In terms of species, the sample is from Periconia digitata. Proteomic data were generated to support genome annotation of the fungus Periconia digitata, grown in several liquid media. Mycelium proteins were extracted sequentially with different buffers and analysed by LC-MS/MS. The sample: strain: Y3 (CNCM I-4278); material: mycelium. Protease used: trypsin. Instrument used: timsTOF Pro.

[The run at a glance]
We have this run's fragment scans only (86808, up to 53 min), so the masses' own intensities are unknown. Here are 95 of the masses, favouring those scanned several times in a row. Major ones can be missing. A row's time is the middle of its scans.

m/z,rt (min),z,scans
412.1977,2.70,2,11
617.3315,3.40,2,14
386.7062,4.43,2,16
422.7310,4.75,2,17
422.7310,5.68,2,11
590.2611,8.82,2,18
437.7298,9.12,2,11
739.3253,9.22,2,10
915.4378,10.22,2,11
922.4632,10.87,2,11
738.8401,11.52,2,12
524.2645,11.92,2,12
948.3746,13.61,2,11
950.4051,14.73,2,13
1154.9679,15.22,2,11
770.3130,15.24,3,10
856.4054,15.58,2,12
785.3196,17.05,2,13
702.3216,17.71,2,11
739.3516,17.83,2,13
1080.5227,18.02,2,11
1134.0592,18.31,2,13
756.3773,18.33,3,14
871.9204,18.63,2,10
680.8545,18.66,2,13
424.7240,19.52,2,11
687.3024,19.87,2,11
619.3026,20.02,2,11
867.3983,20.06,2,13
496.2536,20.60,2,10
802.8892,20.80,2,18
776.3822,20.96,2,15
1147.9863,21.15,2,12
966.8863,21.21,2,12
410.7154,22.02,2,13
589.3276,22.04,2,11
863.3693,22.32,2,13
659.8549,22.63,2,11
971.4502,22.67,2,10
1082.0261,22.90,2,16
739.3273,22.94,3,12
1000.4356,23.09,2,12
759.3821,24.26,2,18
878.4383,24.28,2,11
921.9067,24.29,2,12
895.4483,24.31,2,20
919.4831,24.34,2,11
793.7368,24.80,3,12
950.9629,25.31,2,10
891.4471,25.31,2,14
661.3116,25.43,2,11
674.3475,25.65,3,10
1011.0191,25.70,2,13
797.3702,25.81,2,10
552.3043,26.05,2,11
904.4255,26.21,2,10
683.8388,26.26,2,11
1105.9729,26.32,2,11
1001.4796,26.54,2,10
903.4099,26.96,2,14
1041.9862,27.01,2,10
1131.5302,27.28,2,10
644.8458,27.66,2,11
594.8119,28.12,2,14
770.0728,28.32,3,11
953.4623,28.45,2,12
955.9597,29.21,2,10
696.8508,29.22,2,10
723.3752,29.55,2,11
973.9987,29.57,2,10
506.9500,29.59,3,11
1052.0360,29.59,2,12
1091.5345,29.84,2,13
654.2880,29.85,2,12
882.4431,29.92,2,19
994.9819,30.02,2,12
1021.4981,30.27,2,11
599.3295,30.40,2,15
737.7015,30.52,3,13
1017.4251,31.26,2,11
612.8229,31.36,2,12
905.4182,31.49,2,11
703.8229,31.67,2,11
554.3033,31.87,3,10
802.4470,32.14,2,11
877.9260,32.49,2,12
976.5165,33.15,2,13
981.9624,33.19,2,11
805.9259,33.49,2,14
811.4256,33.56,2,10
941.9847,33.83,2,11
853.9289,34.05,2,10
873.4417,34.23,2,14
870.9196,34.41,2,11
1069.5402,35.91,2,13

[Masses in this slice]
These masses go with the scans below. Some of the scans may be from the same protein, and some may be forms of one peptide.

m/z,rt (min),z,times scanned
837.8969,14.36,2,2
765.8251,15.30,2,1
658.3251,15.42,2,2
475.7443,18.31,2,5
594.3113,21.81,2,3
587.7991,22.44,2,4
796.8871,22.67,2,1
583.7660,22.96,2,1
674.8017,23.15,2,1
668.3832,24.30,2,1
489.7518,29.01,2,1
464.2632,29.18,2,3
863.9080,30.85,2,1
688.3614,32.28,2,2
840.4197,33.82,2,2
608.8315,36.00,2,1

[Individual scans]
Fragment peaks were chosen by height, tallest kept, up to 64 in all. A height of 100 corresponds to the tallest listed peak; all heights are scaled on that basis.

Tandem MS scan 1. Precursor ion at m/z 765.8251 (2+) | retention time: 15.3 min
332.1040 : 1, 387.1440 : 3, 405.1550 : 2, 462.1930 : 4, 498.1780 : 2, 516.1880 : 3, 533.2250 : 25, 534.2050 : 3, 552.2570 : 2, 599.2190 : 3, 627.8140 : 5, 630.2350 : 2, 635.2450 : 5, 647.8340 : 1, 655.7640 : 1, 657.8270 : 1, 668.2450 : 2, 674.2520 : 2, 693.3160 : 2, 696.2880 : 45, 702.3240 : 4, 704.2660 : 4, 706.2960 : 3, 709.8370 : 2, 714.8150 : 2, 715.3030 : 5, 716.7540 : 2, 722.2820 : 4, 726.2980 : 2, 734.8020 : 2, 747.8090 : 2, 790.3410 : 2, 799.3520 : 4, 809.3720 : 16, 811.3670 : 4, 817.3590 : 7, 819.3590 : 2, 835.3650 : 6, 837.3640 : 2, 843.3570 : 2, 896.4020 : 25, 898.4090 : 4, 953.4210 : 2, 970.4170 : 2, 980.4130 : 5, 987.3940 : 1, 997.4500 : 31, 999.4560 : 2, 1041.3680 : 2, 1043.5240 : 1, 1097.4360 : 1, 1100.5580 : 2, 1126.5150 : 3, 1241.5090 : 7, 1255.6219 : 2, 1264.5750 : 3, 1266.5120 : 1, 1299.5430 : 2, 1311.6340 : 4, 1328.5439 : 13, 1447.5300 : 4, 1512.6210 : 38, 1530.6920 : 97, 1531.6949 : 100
Peak identities: 462.1930 y4; 533.2250 y5 +A; 696.2880 y6 +Y; 809.3720 y7 +L; 896.4020 y8 +S; 997.4500 y9 +T; 1126.5150 y10 +E; 1241.5090 y11 +D; 1328.5439 y12 +S; 715.3030 y13^2 +T; 405.1550 b4; 534.2050 b5 +E; 635.2450 b6 +T; 722.2820 b7 +S; 835.3650 b8 +L; 1299.5430 b12; 655.7640 y12-H2O^2; 706.2960 y13-H2O^2; 387.1440 b4-H2O; 516.1880 b5-H2O; 704.2660 b7-H2O; 817.3590 b8-H2O; 980.4130 b9-H2O; 332.1040 int SDE
Candidate peptides:
* TTSDETSLYADDGR [high]

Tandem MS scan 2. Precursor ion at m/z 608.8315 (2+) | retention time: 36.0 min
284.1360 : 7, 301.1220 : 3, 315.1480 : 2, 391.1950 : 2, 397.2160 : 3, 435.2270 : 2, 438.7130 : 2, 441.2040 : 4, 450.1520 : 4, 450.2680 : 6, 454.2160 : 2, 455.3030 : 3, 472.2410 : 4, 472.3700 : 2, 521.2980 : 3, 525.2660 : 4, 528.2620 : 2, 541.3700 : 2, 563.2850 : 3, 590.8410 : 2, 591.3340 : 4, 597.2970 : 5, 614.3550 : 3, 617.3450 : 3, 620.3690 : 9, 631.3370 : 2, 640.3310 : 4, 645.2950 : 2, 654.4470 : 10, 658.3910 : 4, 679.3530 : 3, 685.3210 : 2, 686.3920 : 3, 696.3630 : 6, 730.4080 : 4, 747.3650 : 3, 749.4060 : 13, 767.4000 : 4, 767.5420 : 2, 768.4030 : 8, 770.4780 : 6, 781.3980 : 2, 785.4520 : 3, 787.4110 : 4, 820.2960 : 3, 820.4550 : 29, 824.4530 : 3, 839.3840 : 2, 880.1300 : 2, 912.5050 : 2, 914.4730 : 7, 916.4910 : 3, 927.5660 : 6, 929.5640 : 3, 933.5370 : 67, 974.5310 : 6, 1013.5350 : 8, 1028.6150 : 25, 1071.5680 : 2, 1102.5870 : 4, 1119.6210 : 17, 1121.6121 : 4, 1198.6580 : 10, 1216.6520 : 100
Peak identities: 450.2680 y4; 521.2980 y5 +A; 620.3690 y6 +V; 749.4060 y7 +E; 820.4550 y8 +A; 933.5370 y9 +L; 1119.6210 y10 +W; 284.1360 b2 +PW; 397.2160 b3 +L; 597.2970 b5 +AE; 696.3630 b6 +V; 767.4000 b7 +A; 914.4730 b8 +F; 1013.5350 b9 +V; 916.4910 y9-NH3; 1102.5870 y10-NH3; 1216.6520 precursor
Candidate peptides:
* PWLAEVAFVGK [high]

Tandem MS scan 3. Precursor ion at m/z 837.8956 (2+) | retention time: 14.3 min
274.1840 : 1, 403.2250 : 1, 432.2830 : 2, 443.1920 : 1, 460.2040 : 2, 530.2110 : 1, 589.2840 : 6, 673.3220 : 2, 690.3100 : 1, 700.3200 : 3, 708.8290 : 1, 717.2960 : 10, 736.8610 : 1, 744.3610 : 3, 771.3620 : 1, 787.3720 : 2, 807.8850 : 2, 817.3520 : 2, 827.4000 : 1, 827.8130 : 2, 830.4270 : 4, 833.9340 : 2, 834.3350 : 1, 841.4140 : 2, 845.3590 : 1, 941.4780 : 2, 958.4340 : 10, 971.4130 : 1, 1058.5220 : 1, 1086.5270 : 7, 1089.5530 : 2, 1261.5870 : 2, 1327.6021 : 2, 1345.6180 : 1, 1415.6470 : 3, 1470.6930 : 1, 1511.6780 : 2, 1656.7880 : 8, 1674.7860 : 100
Peak identities: 274.1840 y2 +VR; 403.2250 y3 +E; 589.2840 y5 +GE; 830.4270 y7 +LQ; 1086.5270 y9 +QQ; 1415.6470 y12 +AEE; 460.2040 b5; 717.2960 b7 +EQ; 845.3590 b8 +Q; 958.4340 b9 +L; 700.3200 y6-NH3; 1327.6021 y11-NH3
Candidate peptides:
* STAAEEQQLQGEEVR [high]

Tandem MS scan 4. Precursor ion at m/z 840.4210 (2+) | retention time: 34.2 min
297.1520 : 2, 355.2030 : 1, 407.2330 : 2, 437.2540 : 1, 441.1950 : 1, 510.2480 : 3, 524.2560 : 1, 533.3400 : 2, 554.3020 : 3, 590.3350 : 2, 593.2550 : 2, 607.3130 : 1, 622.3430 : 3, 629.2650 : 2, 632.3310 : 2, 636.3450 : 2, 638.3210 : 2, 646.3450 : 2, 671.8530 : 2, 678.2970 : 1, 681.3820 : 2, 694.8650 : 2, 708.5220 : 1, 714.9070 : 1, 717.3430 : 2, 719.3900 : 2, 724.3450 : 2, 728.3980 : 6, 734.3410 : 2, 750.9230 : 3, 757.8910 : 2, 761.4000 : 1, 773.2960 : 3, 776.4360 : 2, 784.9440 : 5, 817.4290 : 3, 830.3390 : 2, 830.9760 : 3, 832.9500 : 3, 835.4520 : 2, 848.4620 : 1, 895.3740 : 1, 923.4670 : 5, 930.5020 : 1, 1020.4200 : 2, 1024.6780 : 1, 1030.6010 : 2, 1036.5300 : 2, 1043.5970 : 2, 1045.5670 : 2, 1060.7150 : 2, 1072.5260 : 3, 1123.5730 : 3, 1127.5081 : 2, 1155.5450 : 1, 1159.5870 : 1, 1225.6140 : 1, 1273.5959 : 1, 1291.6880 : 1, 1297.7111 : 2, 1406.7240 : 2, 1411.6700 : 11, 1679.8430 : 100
Peak identities: 510.2480 y4; 1273.5959 y11; 407.2330 b4; 554.3020 b5 +F; 1679.8430 precursor
Candidate peptides:
* GVIHFFDPSAVSFEK [very low]

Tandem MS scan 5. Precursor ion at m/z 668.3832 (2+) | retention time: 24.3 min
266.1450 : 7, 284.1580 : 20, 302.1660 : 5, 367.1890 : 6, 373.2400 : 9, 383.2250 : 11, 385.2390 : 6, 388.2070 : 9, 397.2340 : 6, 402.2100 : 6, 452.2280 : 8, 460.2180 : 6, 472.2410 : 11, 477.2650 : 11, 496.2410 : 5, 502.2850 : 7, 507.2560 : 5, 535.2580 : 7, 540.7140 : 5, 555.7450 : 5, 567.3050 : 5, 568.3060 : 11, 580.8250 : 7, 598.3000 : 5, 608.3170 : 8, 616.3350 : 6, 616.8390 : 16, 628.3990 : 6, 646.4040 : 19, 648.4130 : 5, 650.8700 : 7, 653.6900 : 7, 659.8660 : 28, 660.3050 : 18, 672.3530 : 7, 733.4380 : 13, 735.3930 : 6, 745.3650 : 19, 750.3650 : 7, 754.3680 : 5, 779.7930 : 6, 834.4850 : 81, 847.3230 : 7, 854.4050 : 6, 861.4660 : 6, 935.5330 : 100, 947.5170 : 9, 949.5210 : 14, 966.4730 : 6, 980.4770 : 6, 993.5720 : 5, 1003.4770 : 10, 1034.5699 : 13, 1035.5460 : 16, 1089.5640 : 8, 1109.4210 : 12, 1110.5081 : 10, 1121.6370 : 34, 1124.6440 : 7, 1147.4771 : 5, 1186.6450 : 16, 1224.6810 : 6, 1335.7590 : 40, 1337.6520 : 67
Peak identities: 646.4040 y6; 733.4380 y7 +S; 834.4850 y8 +T; 935.5330 y9 +T; 1121.6370 y11 +SV; 302.1660 b3 +LTS; 502.2850 b5 +VT; 628.3990 y6-H2O; 284.1580 b3-H2O; 383.2250 b4-H2O; 672.3530 b7-H2O; 659.8660 precursor-NH3^2; 1335.7590 precursor
Candidate peptides:
* LTSVTTSSSILVK [high]

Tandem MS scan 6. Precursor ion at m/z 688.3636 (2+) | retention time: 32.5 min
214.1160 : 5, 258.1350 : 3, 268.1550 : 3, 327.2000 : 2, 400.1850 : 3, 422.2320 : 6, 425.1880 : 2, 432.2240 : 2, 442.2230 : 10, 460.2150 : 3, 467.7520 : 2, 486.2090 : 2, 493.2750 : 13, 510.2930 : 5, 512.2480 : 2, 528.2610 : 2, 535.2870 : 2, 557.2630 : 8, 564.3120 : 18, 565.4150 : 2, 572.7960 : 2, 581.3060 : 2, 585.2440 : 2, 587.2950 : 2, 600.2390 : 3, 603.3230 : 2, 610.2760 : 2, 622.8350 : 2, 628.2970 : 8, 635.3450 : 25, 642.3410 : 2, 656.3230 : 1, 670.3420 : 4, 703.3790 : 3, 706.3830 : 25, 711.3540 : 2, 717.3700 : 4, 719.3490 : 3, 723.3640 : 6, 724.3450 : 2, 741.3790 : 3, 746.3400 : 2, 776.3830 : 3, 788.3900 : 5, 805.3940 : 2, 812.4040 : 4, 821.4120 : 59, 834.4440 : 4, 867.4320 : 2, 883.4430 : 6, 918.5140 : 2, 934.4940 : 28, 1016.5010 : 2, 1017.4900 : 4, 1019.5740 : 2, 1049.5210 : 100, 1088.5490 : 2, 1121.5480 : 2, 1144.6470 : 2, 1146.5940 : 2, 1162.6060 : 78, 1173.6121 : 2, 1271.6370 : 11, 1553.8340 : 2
Peak identities: 422.2320 y3 +FQK; 493.2750 y4 +A; 564.3120 y5 +A; 635.3450 y6 +A; 706.3830 y7 +A; 821.4120 y8 +D; 934.4940 y9 +L; 467.7520 y9^2; 1049.5210 y10 +D; 1162.6060 y11 +I; 214.1160 b2 +NV; 327.2000 b3 +I; 442.2230 b4 +D; 670.3420 b6 +LD; 741.3790 b7 +A; 812.4040 b8 +A; 883.4430 b9 +A; 572.7960 y11-H2O^2; 622.8350 y12-NH3^2; 723.3640 b7-H2O; 724.3450 b7-NH3; 642.3410 a6
Candidate peptides:
* NVIDLDAAAAFQK [high]

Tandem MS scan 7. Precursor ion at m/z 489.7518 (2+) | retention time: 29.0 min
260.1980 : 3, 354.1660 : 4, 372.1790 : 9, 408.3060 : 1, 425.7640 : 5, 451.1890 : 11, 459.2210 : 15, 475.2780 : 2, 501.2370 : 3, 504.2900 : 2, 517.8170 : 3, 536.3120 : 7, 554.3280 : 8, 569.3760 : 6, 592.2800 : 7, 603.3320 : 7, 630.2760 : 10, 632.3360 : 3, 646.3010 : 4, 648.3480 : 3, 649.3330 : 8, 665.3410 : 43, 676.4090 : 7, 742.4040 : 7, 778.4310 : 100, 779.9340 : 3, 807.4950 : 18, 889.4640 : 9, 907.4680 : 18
Peak identities: 260.1980 y2 +LK; 536.3120 y4 +EF; 665.3410 y5 +E; 778.4310 y6 +L; 907.4680 y7 +E; 889.4640 y7-H2O
Candidate peptides:
* AELEEFLK [high]

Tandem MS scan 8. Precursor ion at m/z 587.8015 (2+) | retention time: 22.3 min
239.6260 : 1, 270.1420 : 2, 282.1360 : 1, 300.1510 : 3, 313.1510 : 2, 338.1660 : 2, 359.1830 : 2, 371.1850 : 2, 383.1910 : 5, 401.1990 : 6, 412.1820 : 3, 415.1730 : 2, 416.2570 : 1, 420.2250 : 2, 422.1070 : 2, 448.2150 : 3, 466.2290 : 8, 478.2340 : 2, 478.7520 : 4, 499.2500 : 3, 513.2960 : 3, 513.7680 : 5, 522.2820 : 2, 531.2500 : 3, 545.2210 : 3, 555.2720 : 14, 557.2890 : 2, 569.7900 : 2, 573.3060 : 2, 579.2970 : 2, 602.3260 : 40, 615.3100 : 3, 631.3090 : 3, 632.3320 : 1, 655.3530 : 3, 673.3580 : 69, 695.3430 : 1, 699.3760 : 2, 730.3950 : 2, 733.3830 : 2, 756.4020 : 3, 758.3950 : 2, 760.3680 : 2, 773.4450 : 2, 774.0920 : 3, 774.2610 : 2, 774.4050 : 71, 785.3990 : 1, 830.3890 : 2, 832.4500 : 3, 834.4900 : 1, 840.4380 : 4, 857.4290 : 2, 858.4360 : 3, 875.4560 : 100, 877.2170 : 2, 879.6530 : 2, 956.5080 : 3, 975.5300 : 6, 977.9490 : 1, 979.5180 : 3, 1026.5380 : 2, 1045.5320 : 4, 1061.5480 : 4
Peak identities: 416.2570 y4; 602.3260 y6 +GE; 673.3580 y7 +A; 774.4050 y8 +T; 875.4560 y9 +T; 1061.5480 y11 +SV; 300.1510 b3 +[+42.0106]-ASV; 401.1990 b4 +T; 830.3890 b9; 655.3530 y7-H2O; 756.4020 y8-H2O; 857.4290 y9-H2O; 858.4360 y9-NH3; 956.5080 y10-H2O; 478.7520 y10-H2O^2; 522.2820 y11-H2O^2; 383.1910 b4-H2O; 555.2720 b6-H2O; 579.2970 precursor-NH3^2
Candidate peptides:
* [+42.0106]-ASVTTAGEAVAR [high]

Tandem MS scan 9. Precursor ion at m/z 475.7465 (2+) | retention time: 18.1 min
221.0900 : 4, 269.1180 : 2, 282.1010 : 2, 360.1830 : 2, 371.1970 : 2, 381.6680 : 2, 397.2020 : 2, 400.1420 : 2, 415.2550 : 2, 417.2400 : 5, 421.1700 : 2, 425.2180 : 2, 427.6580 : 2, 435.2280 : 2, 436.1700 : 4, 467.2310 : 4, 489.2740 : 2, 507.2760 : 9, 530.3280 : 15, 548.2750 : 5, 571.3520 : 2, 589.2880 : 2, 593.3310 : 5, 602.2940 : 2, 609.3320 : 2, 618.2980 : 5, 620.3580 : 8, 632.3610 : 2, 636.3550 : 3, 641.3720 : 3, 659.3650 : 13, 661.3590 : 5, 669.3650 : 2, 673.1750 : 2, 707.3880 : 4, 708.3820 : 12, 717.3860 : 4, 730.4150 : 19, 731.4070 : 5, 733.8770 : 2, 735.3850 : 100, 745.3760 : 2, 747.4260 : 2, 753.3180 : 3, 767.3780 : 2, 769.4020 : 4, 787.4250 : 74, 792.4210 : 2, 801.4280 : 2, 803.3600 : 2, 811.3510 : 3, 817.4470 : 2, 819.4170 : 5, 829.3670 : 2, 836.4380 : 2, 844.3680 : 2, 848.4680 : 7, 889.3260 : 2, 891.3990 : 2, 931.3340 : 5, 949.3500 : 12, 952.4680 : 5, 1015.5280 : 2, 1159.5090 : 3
Peak identities: 417.2400 y3 +IER; 530.3280 y4 +L; 659.3650 y5 +E; 730.4150 y6 +A; 787.4250 y7 +G; 221.0900 b2 +YG; 421.1700 b4 +AE; 641.3720 y5-H2O; 769.4020 y7-H2O; 467.2310 precursor-NH3^2
Candidate peptides:
* YGAELIER [high]
Further peaks fit a co-eluting peptide: TIDLSVSSK, charge 2, m/z 475.26; its peaks: 507.2760 y5; 620.3580 y6; 735.3850 y7; 848.4680 y8

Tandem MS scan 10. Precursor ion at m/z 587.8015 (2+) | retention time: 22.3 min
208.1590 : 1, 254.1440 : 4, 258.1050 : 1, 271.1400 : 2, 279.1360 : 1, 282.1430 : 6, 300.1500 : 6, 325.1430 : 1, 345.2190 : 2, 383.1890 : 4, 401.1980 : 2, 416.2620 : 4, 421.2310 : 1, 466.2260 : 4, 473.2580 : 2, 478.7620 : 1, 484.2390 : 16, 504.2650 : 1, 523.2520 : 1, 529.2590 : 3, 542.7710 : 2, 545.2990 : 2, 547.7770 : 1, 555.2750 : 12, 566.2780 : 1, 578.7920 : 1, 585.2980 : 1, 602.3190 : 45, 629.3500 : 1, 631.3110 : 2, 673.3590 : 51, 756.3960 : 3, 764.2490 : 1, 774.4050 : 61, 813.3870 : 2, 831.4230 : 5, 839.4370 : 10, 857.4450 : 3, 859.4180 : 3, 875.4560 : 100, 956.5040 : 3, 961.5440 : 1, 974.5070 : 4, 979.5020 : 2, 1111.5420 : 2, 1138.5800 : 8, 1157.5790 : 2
The same precursor as scan 8 and at about the same time. The peaks in common include scan 8's b3, b4, y4, y6, y7, y8 and y9.
Peak identities: 345.2190 y3 +VAR; 416.2620 y4 +A; 545.2990 y5 +E; 602.3190 y6 +G; 673.3590 y7 +A; 774.4050 y8 +T; 875.4560 y9 +T; 974.5070 y10 +V; 300.1500 b3 +[+42.0106]-ASV; 401.1980 b4 +T; 585.2980 y6-NH3; 756.3960 y8-H2O; 857.4450 y9-H2O; 956.5040 y10-H2O; 478.7620 y10-H2O^2; 282.1430 b3-H2O; 383.1890 b4-H2O; 484.2390 b5-H2O; 555.2750 b6-H2O; 578.7920 precursor-H2O^2; 258.1050 int AGE
Candidate peptides:
* [+42.0106]-ASVTTAGEAVAR [high]

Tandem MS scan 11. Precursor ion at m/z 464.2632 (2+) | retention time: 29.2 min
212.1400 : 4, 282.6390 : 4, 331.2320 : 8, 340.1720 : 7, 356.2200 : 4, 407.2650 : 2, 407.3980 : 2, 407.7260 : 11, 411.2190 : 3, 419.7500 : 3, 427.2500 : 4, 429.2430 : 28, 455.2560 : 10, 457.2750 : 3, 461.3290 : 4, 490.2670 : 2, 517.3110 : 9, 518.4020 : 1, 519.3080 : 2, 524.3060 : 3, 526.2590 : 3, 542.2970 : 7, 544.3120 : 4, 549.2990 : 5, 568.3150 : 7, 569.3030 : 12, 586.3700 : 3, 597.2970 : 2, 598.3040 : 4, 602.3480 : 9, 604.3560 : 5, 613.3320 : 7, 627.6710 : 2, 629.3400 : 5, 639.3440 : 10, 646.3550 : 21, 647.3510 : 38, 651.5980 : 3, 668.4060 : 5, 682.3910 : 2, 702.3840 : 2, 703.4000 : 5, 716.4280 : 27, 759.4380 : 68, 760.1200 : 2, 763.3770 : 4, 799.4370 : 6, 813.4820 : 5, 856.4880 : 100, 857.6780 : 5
Peak identities: 331.2320 y3 +LAK; 517.3110 y4 +W; 646.3550 y5 +E; 759.4380 y6 +L; 856.4880 y7 +P; 411.2190 b4; 597.2970 b5 +W; 419.7500 y7-H2O^2; 569.3030 a5; 455.2560 precursor-H2O^2; 526.2590 int PLEW; 542.2970 int LEWL; 639.3440 int PLEWL
Candidate peptides:
* APLEWLAK [high]

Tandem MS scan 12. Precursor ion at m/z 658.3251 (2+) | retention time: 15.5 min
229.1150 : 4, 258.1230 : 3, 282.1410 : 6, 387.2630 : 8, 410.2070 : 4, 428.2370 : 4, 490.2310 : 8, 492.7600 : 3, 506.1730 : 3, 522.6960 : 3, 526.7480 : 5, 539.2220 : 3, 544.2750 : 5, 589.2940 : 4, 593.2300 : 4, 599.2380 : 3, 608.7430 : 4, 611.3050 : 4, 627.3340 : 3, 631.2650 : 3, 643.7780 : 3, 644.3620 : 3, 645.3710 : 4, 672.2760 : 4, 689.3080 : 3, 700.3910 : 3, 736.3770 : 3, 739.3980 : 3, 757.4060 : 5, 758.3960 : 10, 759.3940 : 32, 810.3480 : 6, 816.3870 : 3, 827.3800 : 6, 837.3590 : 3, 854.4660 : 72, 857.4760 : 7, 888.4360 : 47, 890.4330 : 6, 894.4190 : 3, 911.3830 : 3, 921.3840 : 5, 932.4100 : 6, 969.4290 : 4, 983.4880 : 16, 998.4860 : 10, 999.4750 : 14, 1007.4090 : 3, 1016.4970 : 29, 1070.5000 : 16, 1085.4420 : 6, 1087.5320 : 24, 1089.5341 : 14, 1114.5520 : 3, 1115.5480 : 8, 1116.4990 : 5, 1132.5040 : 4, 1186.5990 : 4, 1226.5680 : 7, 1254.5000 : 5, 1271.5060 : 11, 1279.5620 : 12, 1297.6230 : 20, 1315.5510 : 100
Peak identities: 387.2630 y3 +LVR; 644.3620 y5 +QE; 759.3940 y6 +D; 888.4360 y7 +E; 1016.4970 y8 +Q; 1087.5320 y9 +A; 544.2750 y9^2; 1186.5990 y10 +V; 229.1150 b2 +EV; 672.2760 b6; 627.3340 y5-NH3; 998.4860 y8-H2O; 999.4750 y8-NH3; 1070.5000 y9-NH3; 282.1410 b3-H2O; 410.2070 b4-H2O; 911.3830 b8-H2O
Candidate peptides:
* EVAQEDQELVR [high]

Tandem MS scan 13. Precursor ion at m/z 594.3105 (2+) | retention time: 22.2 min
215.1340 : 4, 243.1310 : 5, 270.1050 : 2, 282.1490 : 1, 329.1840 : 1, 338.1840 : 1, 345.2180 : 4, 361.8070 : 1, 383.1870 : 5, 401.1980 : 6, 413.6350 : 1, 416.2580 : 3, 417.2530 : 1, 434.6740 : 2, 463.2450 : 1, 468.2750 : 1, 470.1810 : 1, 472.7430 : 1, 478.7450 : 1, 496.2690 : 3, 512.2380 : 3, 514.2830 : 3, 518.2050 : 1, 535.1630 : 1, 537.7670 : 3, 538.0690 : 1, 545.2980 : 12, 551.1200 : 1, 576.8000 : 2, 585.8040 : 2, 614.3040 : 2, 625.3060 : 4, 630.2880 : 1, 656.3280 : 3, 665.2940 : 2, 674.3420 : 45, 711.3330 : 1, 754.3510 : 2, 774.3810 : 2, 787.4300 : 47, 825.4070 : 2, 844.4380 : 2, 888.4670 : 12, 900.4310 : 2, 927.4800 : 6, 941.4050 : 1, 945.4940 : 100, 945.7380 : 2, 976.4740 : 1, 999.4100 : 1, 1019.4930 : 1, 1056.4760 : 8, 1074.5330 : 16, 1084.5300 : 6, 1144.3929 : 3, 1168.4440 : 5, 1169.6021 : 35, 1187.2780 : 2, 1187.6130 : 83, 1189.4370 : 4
Peak identities: 345.2180 y3 +GLR; 416.2580 y4 +A; 545.2980 y5 +E; 674.3420 y6 +E; 787.4300 y7 +L; 888.4670 y8 +T; 945.4940 y9 +G; 1074.5330 y10 +E; 537.7670 y10^2; 243.1310 b2 +LE; 401.1980 b4 +GT; 514.2830 b5 +L; 900.4310 b9; 656.3280 y6-H2O; 927.4800 y9-H2O; 282.1490 b3-H2O; 383.1870 b4-H2O; 496.2690 b5-H2O; 625.3060 b6-H2O; 754.3510 b7-H2O; 825.4070 b8-H2O; 215.1340 a2; 585.8040 precursor-NH3^2; 1187.6130 precursor
Candidate peptides:
* LEGTLEEAGLR [high]

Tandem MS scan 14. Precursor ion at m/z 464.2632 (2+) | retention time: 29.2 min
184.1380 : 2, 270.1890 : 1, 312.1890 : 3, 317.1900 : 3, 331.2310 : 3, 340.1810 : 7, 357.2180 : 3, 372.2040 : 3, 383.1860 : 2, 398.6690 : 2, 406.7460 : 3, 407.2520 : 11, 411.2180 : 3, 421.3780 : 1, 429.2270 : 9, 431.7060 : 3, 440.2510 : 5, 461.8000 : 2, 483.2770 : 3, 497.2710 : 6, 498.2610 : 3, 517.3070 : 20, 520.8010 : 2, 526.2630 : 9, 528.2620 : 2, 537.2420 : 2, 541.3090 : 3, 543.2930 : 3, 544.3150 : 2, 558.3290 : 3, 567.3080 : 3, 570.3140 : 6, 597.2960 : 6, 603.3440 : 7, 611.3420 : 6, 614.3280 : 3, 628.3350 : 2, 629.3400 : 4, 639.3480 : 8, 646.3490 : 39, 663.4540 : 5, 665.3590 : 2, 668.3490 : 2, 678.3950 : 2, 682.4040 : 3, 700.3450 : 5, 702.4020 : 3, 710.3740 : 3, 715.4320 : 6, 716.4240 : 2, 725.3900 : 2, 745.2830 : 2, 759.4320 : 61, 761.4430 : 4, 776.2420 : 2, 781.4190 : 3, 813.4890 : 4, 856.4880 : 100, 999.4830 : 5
The same precursor as scan 11 and at about the same time. The peaks in common include scan 11's b4, b5, y3, y4, y5, y6 and y7.
Peak identities: 331.2310 y3 +LAK; 517.3070 y4 +W; 646.3490 y5 +E; 759.4320 y6 +L; 856.4880 y7 +P; 411.2180 b4; 597.2960 b5 +W; 710.3740 b6 +L; 781.4190 b7 +A; 628.3350 y5-H2O; 340.1810 int PLE; 526.2630 int PLEW; 639.3480 int PLEWL
Candidate peptides:
* APLEWLAK [high]

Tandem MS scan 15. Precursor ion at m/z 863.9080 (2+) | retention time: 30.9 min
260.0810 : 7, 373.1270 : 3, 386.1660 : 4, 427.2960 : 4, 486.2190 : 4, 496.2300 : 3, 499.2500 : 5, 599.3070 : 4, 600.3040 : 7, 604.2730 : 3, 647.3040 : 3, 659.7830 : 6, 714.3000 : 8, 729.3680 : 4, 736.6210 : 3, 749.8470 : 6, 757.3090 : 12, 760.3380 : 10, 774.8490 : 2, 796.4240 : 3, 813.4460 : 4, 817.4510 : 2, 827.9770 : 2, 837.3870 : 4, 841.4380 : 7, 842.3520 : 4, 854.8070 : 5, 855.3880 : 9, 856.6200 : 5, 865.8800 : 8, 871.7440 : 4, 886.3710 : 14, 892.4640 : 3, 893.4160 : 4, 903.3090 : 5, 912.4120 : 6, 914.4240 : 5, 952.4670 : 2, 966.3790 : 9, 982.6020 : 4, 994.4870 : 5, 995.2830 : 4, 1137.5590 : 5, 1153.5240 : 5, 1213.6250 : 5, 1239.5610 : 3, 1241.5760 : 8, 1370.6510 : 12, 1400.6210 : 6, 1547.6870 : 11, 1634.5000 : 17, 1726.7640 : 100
Peak identities: nothing assigned
Candidate peptides: unknown

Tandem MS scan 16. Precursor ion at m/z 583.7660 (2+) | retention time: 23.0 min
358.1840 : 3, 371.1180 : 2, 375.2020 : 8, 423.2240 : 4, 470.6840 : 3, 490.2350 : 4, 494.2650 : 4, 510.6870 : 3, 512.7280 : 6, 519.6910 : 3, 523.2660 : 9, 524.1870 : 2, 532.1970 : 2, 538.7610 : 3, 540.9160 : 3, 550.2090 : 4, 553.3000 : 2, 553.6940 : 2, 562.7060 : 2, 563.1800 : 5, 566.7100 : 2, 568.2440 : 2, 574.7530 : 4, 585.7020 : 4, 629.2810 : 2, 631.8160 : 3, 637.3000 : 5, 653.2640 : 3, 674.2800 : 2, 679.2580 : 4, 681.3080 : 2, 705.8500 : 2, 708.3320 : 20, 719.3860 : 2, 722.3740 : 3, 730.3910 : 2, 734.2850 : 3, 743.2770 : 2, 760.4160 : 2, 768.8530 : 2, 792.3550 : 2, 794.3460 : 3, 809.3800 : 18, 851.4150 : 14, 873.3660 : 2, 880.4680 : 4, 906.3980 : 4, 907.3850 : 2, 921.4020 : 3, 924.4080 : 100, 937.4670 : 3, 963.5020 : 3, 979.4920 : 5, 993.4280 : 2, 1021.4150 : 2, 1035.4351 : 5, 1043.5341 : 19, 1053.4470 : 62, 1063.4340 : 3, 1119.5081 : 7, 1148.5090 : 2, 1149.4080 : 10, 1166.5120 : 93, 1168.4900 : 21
Peak identities: 375.2020 y3 +PMK; 637.3000 y5 +DF; 708.3320 y6 +A; 809.3800 y7 +T; 924.4080 y8 +D; 1053.4470 y9 +E; 792.3550 y7-NH3; 906.3980 y8-H2O; 907.3850 y8-NH3; 1035.4351 y9-H2O
Candidate peptides:
* IEDTADFPMK [high]

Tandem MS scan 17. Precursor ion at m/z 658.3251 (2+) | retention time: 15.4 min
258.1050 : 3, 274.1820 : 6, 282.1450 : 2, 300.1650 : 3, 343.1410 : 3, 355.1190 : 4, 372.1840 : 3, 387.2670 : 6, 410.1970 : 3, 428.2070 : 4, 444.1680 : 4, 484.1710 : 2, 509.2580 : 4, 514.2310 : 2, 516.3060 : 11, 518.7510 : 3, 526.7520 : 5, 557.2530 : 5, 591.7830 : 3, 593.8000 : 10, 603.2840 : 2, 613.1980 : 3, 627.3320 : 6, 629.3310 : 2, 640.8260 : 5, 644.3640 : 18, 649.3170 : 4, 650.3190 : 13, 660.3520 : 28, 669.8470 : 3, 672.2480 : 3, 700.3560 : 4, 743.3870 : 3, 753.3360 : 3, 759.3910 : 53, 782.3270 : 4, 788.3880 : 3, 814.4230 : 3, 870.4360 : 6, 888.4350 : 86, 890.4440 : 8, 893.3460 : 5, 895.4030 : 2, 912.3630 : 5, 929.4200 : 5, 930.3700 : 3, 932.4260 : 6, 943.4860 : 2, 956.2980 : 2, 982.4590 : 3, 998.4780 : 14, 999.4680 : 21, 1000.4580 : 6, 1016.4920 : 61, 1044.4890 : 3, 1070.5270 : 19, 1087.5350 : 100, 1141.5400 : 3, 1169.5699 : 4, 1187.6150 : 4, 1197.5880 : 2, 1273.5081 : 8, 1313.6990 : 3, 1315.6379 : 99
The same precursor as scan 12 and at about the same time. Recurring here: that scan's y3, y5, y6, y7, y8 and y9.
Peak identities: 274.1820 y2 +VR; 387.2670 y3 +L; 516.3060 y4 +E; 644.3640 y5 +Q; 759.3910 y6 +D; 888.4350 y7 +E; 1016.4920 y8 +Q; 1087.5350 y9 +A; 593.8000 y10^2 +V; 428.2070 b4; 557.2530 b5 +E; 1141.5400 b10; 627.3320 y5-NH3; 870.4360 y7-H2O; 998.4780 y8-H2O; 999.4680 y8-NH3; 1169.5699 y10-NH3; 282.1450 b3-H2O; 410.1970 b4-H2O; 782.3270 b7-H2O; 912.3630 b8-NH3; 649.3170 precursor-H2O^2; 1315.6379 precursor; 258.1050 int QE; 444.1680 int AQED
Candidate peptides:
* EVAQEDQELVR [high]

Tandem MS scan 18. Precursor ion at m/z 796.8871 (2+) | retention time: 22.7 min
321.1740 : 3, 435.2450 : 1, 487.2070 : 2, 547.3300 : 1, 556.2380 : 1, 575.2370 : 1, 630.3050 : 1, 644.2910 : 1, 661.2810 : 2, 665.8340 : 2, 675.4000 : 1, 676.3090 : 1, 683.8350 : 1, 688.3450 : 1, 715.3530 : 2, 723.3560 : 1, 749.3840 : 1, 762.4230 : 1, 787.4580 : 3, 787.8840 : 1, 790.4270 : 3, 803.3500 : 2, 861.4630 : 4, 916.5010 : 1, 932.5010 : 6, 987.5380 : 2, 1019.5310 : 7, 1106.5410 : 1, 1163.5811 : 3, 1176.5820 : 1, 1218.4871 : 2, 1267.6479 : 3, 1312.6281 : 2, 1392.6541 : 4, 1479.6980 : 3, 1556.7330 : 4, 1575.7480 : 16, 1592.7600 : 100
Peak identities: 321.1740 y3 +SSK; 790.4270 y7; 861.4630 y8 +A; 932.5010 y9 +A; 1019.5310 y10 +S; 1163.5811 y12 +GS; 1392.6541 y14 +ND; 1479.6980 y15 +S; 661.2810 b7; 803.3500 b9 +AA; 556.2380 b6-H2O; 787.8840 precursor-H2O^2; 1592.7600 precursor
Candidate peptides:
* LSNDGSSAANELLSSK [high]

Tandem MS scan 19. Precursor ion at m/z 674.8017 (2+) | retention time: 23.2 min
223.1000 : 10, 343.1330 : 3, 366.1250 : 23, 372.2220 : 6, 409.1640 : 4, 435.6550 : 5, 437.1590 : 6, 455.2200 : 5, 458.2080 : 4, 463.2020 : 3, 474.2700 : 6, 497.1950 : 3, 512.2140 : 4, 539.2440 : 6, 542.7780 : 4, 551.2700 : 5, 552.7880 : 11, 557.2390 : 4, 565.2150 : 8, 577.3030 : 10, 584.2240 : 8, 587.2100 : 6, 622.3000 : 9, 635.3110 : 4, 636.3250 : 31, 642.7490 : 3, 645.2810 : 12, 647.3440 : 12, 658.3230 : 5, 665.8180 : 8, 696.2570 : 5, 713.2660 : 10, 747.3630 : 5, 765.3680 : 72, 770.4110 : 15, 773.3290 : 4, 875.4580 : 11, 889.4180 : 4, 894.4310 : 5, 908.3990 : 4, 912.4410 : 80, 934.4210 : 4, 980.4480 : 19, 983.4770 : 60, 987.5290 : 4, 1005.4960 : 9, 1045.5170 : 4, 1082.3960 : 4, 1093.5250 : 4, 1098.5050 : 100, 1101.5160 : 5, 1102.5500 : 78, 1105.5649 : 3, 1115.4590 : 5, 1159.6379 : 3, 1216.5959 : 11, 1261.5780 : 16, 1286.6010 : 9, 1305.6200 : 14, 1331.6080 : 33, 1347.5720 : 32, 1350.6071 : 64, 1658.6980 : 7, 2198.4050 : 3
Peak identities: 372.2220 y4; 636.3250 y6 +YT; 765.3680 y7 +E; 912.4410 y8 +F; 983.4770 y9 +A; 1098.5050 y10 +D; 1261.5780 y11 +Y; 366.1250 b3 +SYD; 437.1590 b4 +A; 584.2240 b5 +F; 713.2660 b6 +E; 747.3630 y7-H2O; 894.4310 y8-H2O; 409.1640 a4; 497.1950 int YDAF
Candidate peptides:
* SYDAFEYTGPAK [high]

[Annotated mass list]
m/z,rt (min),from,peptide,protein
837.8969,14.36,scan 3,STAAEEQQLQGEEVR,Opi1-domain-containing protein (A0A9W4XFA3)
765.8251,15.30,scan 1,TTSDETSLYADDGR,Sulfite reductase [NADPH] subunit beta (A0A9W4U4V3)
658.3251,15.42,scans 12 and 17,EVAQEDQELVR,Sulfite reductase [NADPH] subunit beta (A0A9W4U4V3)
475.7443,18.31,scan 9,YGAELIER,Opi1-domain-containing protein (A0A9W4XFA3)
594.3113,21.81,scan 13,LEGTLEEAGLR,Sulfite reductase [NADPH] subunit beta (A0A9W4U4V3)
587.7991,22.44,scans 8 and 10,[+42.0106]-ASVTTAGEAVAR,Sulfite reductase [NADPH] subunit beta (A0A9W4U4V3)
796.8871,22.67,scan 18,LSNDGSSAANELLSSK,Sulfite reductase [NADPH] subunit beta (A0A9W4U4V3)
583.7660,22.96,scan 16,IEDTADFPMK,Sulfite reductase [NADPH] subunit beta (A0A9W4U4V3)
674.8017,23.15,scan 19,SYDAFEYTGPAK,Sulfite reductase [NADPH] subunit beta (A0A9W4U4V3)
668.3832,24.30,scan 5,LTSVTTSSSILVK,Sulfite reductase [NADPH] subunit beta (A0A9W4U4V3)
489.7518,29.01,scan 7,AELEEFLK,Sulfite reductase [NADPH] subunit beta (A0A9W4U4V3)
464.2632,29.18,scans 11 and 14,APLEWLAK,Sulfite reductase [NADPH] subunit beta (A0A9W4U4V3)
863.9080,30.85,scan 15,unknown,-
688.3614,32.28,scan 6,NVIDLDAAAAFQK,Sulfite reductase [NADPH] subunit beta (A0A9W4U4V3)
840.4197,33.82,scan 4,GVIHFFDPSAVSFEK (only a guess),"Sulfite reductase [NADPH] subunit beta (A0A9W4U4V3), if the peptide is right"
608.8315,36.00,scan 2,PWLAEVAFVGK,Sulfite reductase [NADPH] subunit beta (A0A9W4U4V3)

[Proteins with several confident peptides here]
- Scans 1, 2, 5, 6, 7, 8, 10, 11, 12, 13, 14, 16, 17, 18 and 19: 12 peptides of Sulfite reductase [NADPH] subunit beta (PDIGIT_LOCUS1883, A0A9W4U4V3). These scans cover residues 2-13, 80-92, 173-210, 307-318, 534-541, 563-578, 733-740, 1318-1327, 1412-1422 and 1440-1450 of its 1533 residues. Scan 4 may belong here too.
- Scans 3 and 9: 2 peptides of Opi1-domain-containing protein (PDIGIT_LOCUS2608, A0A9W4XFA3). These scans cover residues 193-200 and 453-467 of its 539 residues.